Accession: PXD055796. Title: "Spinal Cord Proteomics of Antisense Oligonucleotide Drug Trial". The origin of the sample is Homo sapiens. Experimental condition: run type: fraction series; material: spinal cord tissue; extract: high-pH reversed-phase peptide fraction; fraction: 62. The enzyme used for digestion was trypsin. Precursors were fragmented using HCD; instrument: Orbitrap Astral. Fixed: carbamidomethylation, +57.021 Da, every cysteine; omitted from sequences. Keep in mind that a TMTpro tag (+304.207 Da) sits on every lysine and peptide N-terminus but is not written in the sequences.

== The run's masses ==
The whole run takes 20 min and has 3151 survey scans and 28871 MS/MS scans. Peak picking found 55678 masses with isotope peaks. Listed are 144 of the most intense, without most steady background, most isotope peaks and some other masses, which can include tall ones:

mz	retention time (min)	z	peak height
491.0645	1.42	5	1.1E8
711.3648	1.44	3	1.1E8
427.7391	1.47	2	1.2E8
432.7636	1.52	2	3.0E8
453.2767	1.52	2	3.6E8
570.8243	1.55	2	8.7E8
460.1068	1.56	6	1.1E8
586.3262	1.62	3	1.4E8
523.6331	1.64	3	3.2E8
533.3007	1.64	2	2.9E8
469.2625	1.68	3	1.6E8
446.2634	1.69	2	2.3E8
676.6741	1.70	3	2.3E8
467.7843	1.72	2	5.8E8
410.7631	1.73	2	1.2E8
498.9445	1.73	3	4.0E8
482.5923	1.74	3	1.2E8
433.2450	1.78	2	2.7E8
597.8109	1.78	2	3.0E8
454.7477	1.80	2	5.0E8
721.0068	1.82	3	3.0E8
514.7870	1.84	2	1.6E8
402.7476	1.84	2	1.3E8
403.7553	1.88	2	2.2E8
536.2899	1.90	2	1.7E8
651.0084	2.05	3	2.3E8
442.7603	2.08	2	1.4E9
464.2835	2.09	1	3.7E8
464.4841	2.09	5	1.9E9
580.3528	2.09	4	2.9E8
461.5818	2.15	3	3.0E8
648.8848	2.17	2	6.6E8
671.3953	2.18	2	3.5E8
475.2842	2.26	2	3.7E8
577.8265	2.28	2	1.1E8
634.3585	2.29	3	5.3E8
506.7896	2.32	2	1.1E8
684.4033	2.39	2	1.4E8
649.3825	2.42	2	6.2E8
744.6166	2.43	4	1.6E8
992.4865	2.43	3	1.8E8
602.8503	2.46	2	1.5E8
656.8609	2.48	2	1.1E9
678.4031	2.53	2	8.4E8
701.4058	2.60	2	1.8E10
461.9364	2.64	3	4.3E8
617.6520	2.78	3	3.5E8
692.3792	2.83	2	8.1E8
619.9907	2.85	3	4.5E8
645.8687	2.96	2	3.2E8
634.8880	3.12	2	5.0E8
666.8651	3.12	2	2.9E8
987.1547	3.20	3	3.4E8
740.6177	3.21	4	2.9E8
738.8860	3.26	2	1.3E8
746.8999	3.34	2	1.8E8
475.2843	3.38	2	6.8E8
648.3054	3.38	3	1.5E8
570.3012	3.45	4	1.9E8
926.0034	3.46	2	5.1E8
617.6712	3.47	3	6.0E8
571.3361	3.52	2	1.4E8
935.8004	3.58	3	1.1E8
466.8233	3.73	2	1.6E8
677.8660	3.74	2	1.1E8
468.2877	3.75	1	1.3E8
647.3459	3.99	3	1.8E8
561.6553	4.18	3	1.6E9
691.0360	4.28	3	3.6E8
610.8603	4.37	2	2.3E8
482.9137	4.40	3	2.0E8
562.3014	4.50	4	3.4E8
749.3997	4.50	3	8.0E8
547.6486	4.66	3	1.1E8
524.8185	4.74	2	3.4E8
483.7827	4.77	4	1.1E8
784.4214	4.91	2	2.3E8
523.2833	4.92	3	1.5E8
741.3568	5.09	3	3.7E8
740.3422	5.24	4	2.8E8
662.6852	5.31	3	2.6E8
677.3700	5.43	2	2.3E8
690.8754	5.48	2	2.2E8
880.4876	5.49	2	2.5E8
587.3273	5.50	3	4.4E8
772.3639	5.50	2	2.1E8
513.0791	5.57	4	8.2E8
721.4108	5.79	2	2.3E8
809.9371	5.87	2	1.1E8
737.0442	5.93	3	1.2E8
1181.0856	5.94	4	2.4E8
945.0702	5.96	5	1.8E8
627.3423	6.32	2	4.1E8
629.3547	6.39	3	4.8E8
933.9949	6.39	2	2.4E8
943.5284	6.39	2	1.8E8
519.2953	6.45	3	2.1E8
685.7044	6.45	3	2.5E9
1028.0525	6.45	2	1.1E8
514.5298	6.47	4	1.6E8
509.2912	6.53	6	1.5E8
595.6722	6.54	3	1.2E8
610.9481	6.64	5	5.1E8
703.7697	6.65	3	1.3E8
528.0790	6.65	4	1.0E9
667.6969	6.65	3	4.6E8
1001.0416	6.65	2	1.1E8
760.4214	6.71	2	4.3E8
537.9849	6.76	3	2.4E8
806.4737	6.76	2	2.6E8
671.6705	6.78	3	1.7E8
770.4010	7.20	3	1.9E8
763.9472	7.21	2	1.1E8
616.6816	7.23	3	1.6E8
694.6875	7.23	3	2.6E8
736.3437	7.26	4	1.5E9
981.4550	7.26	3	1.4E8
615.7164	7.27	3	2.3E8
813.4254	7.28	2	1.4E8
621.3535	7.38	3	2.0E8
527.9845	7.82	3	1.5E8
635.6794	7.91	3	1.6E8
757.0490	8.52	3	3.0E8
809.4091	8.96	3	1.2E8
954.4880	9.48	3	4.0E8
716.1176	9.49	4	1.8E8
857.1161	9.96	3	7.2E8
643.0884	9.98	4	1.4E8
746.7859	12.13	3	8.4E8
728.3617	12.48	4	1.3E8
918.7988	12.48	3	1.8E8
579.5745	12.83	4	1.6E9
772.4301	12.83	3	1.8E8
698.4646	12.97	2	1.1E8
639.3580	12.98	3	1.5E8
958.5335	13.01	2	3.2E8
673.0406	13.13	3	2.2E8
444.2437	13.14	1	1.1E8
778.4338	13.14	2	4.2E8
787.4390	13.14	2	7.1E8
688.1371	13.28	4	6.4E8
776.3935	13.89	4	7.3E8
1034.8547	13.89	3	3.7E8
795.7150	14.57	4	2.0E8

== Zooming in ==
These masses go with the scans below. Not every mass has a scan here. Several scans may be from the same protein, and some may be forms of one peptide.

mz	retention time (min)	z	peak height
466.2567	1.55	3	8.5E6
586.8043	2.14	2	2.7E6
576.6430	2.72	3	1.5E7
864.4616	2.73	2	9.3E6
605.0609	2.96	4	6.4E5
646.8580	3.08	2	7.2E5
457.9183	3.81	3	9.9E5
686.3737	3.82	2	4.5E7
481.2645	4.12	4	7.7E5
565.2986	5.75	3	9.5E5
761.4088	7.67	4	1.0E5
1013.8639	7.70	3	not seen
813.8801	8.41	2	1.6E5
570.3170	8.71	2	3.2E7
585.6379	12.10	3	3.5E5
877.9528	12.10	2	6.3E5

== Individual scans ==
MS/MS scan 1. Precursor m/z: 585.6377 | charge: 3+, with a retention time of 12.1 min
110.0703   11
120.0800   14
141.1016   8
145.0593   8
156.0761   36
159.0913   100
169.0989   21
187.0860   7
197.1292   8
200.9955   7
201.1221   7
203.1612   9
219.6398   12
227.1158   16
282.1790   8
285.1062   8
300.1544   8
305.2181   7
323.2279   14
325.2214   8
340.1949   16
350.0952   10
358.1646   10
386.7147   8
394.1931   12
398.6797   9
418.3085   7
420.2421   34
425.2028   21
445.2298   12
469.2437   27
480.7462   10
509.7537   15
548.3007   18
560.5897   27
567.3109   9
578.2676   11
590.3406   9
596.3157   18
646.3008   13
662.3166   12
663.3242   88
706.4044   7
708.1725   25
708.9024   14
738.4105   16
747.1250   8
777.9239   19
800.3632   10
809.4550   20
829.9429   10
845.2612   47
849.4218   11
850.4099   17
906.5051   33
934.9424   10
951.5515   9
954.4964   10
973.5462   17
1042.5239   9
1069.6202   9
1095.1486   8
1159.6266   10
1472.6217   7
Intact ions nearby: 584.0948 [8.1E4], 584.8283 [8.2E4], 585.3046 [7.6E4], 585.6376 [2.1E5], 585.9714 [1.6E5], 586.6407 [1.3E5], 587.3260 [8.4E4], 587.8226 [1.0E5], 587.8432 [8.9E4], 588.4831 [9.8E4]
Leading candidate: DQDWPALAVDLAH
Confidence: confident
Interpreted peaks: 110.0703 is imm(H); 156.0761 is y1; 159.0913 is imm(W); 227.1158 is y2; 282.1790 is int(PAL); 300.1544 is int(DLA); 340.1949 is y3; 420.2421 is b1; 548.3007 is b2; 567.3109 is int(PALAVD); 646.3008 is b3-NH3; 663.3242 is b3; 738.4105 is y7; 809.4550 is y8; 849.4218 is b4; 906.5051 is y9

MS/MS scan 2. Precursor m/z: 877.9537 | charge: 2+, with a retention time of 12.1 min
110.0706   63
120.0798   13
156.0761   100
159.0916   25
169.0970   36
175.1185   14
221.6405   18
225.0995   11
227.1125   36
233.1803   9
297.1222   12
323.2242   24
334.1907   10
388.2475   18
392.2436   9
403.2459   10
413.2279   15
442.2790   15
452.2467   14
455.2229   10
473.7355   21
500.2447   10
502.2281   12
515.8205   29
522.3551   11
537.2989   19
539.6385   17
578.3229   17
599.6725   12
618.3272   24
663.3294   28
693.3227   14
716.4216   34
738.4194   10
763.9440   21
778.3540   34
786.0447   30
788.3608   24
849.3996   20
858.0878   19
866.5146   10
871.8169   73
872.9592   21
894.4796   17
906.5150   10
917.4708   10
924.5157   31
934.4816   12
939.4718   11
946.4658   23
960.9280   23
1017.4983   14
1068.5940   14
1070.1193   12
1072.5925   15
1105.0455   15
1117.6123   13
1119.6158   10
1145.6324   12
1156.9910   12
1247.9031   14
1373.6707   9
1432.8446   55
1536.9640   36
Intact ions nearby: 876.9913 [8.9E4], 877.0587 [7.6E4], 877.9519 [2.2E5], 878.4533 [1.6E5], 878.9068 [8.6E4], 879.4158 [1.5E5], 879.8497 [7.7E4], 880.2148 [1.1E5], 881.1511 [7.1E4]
Same neutral mass as scan 1, at another charge and at about the same time. The peaks in common include scan 1's b3, y1, y2, y7 and y9.
Leading candidate: DQDWPALAVDLAH
Confidence: confident
Interpreted peaks: 110.0706 is imm(H); 156.0761 is y1; 159.0916 is imm(W); 227.1125 is y2; 392.2436 is a1; 455.2229 is y4; 663.3294 is b3; 738.4194 is y7; 849.3996 is b4; 906.5150 is y9; 946.4658 is b5; 1017.4983 is b6

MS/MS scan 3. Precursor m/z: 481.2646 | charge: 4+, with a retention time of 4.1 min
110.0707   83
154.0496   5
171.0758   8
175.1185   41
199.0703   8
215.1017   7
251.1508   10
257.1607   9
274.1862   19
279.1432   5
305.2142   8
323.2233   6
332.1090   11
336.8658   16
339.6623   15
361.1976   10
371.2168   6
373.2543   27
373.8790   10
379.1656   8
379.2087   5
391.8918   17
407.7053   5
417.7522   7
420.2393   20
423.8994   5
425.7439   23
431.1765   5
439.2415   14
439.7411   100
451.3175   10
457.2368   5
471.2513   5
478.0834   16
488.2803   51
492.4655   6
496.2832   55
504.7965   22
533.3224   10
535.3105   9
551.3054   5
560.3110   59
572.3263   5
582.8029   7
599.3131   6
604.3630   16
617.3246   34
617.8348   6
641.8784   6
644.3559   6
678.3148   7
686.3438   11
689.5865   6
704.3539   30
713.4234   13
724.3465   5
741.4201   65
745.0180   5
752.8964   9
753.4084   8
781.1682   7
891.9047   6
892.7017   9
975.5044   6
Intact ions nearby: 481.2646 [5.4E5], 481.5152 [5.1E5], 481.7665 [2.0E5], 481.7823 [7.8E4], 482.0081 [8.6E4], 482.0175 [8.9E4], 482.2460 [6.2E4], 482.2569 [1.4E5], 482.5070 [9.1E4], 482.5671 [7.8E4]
Leading candidate: DLAHHLQVSEDVVR
Confidence: confident
Interpreted peaks: 110.0707 is imm(H); 175.1185 is y1; 215.1017 is int(DV); 251.1508 is int(HL); 257.1607 is y2-NH3; 274.1862 is y2; 305.2142 is tag ion; 332.1090 is int(SED); 371.2168 is b4++; 373.2543 is y3; 373.8790 is b7+++; 379.2087 is int(HLQ); 420.2393 is b1; 431.1765 is int(VSED); 439.7411 is b5++; 457.2368 is y8-H2O++; 471.2513 is y4-NH3; 488.2803 is y4; 496.2832 is b6++; 533.3224 is b2; 551.3054 is b7-H2O++; 560.3110 is b7++; 582.8029 is y10-NH3++; 599.3131 is y5-H2O; 604.3630 is b3; 617.3246 is y5; 644.3559 is b9-H2O++; 686.3438 is y6-H2O; 704.3539 is y6; 713.4234 is a4; 741.4201 is b4

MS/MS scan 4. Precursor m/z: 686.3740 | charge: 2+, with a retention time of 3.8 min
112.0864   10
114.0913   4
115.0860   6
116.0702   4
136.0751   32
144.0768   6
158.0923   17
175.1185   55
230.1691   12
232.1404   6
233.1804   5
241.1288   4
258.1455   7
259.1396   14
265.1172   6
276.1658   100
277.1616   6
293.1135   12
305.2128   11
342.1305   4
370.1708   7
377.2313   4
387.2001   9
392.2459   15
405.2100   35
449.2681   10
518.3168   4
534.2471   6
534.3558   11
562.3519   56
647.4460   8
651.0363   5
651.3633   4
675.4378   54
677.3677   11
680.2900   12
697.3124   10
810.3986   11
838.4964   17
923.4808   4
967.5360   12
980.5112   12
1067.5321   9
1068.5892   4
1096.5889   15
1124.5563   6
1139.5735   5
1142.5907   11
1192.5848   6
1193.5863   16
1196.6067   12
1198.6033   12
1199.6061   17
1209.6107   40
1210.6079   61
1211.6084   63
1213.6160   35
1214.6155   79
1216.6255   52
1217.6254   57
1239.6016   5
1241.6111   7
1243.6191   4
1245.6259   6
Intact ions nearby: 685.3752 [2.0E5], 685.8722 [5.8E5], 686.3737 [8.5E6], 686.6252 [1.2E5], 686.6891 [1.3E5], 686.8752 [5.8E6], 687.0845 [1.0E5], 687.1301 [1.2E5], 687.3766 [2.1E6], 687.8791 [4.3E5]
Leading candidate: SGLIYEETR
Confidence: confident
Interpreted peaks: 112.0864 is imm(R-NH3); 136.0751 is imm(Y); 158.0923 is y1-NH3; 175.1185 is y1; 259.1396 is y2-NH3; 265.1172 is int(YE-CO); 276.1658 is y2; 293.1135 is int(YE); 305.2128 is tag ion; 387.2001 is y3-H2O; 392.2459 is b1; 405.2100 is y3; 449.2681 is b2; 534.2471 is y4; 534.3558 is a3; 562.3519 is b3; 675.4378 is b4; 677.3677 is precursor-H2O++; 680.2900 is y5-NH3; 697.3124 is y5; 810.3986 is y6; 838.4964 is b5; 923.4808 is y7; 967.5360 is b6; 980.5112 is y8; 1068.5892 is a7; 1096.5889 is b7

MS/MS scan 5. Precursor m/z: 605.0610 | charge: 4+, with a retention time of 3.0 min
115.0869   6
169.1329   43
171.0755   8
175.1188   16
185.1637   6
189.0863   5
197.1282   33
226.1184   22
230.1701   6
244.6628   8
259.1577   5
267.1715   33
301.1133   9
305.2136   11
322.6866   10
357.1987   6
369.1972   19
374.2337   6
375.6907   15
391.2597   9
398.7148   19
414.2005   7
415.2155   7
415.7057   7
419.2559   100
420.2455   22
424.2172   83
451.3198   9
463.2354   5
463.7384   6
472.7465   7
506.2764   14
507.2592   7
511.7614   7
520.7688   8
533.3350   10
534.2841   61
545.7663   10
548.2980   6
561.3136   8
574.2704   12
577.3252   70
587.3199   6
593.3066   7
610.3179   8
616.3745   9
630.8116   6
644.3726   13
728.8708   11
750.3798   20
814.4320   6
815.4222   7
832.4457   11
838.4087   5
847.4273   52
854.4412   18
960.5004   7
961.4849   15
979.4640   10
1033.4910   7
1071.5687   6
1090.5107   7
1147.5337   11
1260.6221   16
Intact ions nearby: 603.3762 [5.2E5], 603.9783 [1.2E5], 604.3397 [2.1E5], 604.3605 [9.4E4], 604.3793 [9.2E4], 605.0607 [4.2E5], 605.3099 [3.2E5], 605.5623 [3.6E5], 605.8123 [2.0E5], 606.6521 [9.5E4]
Leading candidate: NPQSTEPVLGGGEPPFHGHR
Confidence: confident
Interpreted peaks: 169.1329 is int(PV-CO); 171.0755 is int(ST-H2O); 175.1188 is y1; 189.0863 is int(ST); 197.1282 is int(PV); 226.1184 is int(PQ); 301.1133 is int(GGGE); 305.2136 is tag ion; 369.1972 is y3; 375.6907 is y6++; 391.2597 is a1; 415.7057 is y7-NH3++; 419.2559 is b1; 424.2172 is y7++; 574.2704 is y11++; 616.3745 is a3; 630.8116 is y12++; 644.3726 is b3; 728.8708 is y14++; 750.3798 is y6; 814.4320 is b5-H2O; 815.4222 is b5-NH3; 832.4457 is b5; 847.4273 is y7; 961.4849 is b6; 1033.4910 is y9; 1090.5107 is y10; 1147.5337 is y11; 1260.6221 is y12

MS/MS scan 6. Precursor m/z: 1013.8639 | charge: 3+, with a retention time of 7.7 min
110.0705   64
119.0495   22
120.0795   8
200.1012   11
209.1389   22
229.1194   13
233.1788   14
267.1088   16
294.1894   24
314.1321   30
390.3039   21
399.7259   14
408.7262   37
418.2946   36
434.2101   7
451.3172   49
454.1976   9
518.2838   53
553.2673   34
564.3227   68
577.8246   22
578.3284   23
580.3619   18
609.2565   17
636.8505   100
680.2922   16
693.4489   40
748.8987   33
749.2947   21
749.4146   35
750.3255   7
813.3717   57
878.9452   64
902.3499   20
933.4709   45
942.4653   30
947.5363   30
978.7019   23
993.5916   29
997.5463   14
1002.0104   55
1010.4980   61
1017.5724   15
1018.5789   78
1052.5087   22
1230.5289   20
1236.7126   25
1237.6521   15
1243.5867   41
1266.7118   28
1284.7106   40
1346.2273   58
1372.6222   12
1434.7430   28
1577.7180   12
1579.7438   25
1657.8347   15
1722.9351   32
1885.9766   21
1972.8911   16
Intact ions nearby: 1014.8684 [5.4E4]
Leading candidate: AINSSGLAHVENEEQYTQALEK
Confidence: fairly confident
Interpreted peaks: 110.0705 is imm(H); 451.3172 is y1; 578.3284 is b9++; 580.3619 is y2; 693.4489 is y3; 749.4146 is b12++; 933.4709 is b15-H2O++; 942.4653 is b15++; 947.5363 is b7; 993.5916 is y6; 1018.5789 is b8; 1236.7126 is b10-H2O; 1266.7118 is y8-H2O; 1284.7106 is y8

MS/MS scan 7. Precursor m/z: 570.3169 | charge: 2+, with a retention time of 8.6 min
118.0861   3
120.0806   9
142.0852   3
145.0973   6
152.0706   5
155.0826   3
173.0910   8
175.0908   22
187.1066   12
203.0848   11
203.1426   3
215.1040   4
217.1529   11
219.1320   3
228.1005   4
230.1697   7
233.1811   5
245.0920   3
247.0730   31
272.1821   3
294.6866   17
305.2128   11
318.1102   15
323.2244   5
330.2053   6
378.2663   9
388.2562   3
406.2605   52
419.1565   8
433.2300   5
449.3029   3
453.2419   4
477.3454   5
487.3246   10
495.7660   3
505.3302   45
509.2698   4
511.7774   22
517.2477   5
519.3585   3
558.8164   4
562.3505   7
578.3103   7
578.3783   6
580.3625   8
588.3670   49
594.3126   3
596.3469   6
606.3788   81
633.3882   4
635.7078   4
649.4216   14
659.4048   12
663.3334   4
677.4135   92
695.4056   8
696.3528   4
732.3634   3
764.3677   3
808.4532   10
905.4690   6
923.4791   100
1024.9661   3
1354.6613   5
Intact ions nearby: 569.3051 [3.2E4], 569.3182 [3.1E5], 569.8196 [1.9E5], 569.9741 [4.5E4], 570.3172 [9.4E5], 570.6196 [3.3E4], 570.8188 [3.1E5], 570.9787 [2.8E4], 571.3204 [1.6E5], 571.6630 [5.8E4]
Leading candidate: TVTAMDVV
Confidence: confident
Interpreted peaks: 118.0861 is y1; 145.0973 is int(TA-CO); 155.0826 is int(TA-H2O); 173.0910 is int(TA); 175.0908 is int(AM-CO); 187.1066 is int(DV-CO); 203.0848 is int(AM); 215.1040 is int(DV); 217.1529 is y2; 247.0730 is int(MD); 305.2128 is tag ion; 318.1102 is int(AMD); 378.2663 is a1; 406.2605 is b1; 419.1565 is int(TAMD); 505.3302 is b2; 578.3783 is a3; 588.3670 is b3-H2O; 606.3788 is b3; 649.4216 is a4; 659.4048 is b4-H2O; 677.4135 is b4; 808.4532 is b5; 905.4690 is b6-H2O; 923.4791 is b6

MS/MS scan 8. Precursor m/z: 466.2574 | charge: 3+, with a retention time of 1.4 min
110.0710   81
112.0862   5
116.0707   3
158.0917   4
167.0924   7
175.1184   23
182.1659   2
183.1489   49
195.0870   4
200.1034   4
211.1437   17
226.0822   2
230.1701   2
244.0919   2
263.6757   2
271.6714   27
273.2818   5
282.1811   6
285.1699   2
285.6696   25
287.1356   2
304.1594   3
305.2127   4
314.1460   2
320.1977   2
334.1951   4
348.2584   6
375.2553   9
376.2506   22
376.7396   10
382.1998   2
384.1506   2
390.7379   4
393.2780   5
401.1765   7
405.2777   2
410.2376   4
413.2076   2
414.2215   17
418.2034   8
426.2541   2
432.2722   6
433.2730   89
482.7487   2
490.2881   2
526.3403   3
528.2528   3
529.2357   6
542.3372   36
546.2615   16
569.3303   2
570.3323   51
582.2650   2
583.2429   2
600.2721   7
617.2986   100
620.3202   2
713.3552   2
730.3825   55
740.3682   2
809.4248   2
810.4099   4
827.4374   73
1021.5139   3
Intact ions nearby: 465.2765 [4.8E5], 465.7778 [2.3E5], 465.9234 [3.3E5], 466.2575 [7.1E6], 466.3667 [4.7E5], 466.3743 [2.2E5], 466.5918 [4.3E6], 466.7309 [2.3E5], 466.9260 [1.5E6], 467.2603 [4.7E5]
Leading candidate: unidentified

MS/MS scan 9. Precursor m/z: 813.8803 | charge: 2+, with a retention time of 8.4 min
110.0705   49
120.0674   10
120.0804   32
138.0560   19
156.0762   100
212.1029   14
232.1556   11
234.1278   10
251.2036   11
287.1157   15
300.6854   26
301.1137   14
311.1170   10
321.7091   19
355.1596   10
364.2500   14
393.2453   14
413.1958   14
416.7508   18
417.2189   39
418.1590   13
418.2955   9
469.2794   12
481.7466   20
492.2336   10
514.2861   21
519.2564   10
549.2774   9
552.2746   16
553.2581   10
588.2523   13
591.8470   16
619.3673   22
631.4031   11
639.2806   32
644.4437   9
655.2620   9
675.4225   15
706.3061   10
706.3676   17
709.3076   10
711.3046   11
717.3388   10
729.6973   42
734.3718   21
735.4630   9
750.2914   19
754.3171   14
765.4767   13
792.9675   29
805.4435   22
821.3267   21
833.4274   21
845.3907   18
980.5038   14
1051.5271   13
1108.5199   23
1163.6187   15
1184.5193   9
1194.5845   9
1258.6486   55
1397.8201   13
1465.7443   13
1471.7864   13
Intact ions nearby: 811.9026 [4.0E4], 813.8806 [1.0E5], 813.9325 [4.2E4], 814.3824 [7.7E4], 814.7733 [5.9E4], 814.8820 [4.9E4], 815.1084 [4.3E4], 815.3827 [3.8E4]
Leading candidate: EDANVFASAMMH
Confidence: confident
Interpreted peaks: 110.0705 is imm(H); 120.0804 is imm(F); 156.0762 is y1; 287.1157 is y2; 301.1137 is int(DAN); 418.1590 is y3; 549.2774 is b2; 588.2523 is y11-H2O++; 706.3676 is a4; 717.3388 is b4-NH3; 734.3718 is b4; 833.4274 is b5; 980.5038 is b6; 1051.5271 is b7

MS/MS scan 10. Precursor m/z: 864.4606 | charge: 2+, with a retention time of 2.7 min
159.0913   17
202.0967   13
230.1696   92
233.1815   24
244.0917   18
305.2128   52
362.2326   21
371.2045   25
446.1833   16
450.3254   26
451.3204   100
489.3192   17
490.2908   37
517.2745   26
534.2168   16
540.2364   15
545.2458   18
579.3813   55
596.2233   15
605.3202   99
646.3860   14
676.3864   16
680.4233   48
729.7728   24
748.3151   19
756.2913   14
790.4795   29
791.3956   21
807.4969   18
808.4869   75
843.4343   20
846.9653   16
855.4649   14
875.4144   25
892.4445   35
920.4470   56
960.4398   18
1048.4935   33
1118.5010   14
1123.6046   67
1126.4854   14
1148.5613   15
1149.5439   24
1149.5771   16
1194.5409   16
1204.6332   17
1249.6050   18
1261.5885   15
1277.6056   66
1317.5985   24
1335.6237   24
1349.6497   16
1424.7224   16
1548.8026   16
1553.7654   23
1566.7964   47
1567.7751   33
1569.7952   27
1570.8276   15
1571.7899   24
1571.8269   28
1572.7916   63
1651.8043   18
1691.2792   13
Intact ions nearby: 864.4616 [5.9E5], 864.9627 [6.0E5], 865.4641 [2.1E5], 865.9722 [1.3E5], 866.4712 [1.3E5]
Leading candidate: GQDWEQTQK
Confidence: confident
Interpreted peaks: 159.0913 is imm(W); 244.0917 is int(QD); 305.2128 is tag ion; 362.2326 is b1; 451.3204 is y1; 490.2908 is b2; 579.3813 is y2; 605.3202 is b3; 680.4233 is y3; 790.4795 is y4-H2O; 791.3956 is b4; 808.4869 is y4; 855.4649 is precursor-H2O++; 892.4445 is a5; 920.4470 is b5; 1048.4935 is b6; 1123.6046 is y6; 1149.5439 is b7; 1249.6050 is a8; 1277.6056 is b8; 1349.6497 is y8-NH3

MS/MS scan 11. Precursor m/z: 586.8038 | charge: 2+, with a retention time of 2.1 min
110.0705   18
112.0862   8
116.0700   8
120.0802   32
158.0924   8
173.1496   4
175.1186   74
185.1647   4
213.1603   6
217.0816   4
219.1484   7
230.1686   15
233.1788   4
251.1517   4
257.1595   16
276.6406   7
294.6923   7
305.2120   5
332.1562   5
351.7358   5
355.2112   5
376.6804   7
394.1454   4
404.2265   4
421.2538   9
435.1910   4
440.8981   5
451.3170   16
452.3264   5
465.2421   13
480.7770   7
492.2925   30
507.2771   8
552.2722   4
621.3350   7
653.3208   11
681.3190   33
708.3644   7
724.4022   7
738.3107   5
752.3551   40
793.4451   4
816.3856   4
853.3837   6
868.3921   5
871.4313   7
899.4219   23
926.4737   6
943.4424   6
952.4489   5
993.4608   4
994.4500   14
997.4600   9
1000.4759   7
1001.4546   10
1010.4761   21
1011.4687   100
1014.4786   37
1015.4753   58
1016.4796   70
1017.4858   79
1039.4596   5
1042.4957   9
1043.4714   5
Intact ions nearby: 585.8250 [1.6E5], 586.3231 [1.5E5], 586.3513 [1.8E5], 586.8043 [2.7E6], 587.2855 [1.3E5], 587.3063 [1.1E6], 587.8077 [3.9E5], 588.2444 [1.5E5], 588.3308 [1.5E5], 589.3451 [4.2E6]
Leading candidate: CSEAFVR
Confidence: confident
Interpreted peaks: 112.0862 is imm(R-NH3); 120.0802 is imm(F); 158.0924 is y1-NH3; 175.1186 is y1; 257.1595 is y2-NH3; 305.2120 is tag ion; 404.2265 is y3-NH3; 421.2538 is y3; 465.2421 is b1; 492.2925 is y4; 552.2722 is b2; 621.3350 is y5; 653.3208 is a3; 681.3190 is b3; 708.3644 is y6; 752.3551 is b4; 871.4313 is a5; 899.4219 is b5

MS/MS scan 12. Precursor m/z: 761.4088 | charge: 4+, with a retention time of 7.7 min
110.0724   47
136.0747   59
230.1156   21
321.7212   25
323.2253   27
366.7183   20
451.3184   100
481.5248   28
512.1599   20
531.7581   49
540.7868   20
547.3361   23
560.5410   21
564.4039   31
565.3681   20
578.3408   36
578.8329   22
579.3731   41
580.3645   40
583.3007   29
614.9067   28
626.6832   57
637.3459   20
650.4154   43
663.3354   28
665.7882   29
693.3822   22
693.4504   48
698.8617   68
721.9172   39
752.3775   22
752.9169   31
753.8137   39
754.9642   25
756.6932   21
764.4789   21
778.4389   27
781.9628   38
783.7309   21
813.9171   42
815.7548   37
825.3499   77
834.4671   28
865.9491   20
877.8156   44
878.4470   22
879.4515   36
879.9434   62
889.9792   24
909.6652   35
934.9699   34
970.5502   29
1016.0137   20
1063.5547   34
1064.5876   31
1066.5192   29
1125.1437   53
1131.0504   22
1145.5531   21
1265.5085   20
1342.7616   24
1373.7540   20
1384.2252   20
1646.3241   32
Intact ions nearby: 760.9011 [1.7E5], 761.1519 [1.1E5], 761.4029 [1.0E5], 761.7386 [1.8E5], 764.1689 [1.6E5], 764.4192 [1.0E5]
Leading candidate: AINSSGLAHVENEEQYTQALEK selected as M+3
Confidence: leaning
Interpreted peaks: 110.0724 is imm(H); 136.0747 is imm(Y); 451.3184 is y1; 578.8329 is y7++; 580.3645 is y2; 693.4504 is y3; 698.8617 is y9-NH3++; 764.4789 is y4; 813.9171 is b13++; 834.4671 is b6; 878.4470 is b14++

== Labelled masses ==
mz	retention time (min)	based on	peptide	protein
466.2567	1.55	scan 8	not assigned	-
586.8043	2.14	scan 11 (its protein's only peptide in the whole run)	CSEAFVR	CPT2 (rests on one peptide)
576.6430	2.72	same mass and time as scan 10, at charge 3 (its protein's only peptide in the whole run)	GQDWEQTQK	NIT1 (rests on one peptide)
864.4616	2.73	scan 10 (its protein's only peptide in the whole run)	GQDWEQTQK	NIT1 (rests on one peptide)
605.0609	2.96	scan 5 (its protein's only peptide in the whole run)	NPQSTEPVLGGGEPPFHGHR	HDHD5 (rests on one peptide)
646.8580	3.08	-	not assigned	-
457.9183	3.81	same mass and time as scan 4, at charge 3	SGLIYEETR	H4C1
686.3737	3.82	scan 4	SGLIYEETR	H4C1
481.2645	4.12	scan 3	DLAHHLQVSEDVVR	RAB3GAP2
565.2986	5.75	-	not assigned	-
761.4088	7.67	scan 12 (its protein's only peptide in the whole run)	AINSSGLAHVENEEQYTQALEK selected as M+3 (uncertain)	ASAP2, if the peptide is right (rests on one peptide)
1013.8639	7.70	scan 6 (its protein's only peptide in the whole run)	AINSSGLAHVENEEQYTQALEK	ASAP2 (rests on one peptide)
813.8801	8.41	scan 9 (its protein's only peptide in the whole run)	EDANVFASAMMH	ENAH (rests on one peptide)
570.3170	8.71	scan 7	TVTAMDVV	H4C1
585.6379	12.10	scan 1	DQDWPALAVDLAH	RAB3GAP2
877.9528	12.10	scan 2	DQDWPALAVDLAH	RAB3GAP2

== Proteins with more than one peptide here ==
- Scans 1, 2 and 3: 2 peptides of Rab3 GTPase-activating protein non-catalytic subunit (RAB3GAP2, Q9H2M9). These scans cover residues 1249-1271 of its 1393 residues.
- Scans 4 and 7: 2 peptides of Histone H4 (H4C1, P62805). These scans cover residues 48-56 and 81-88 of its 103 residues.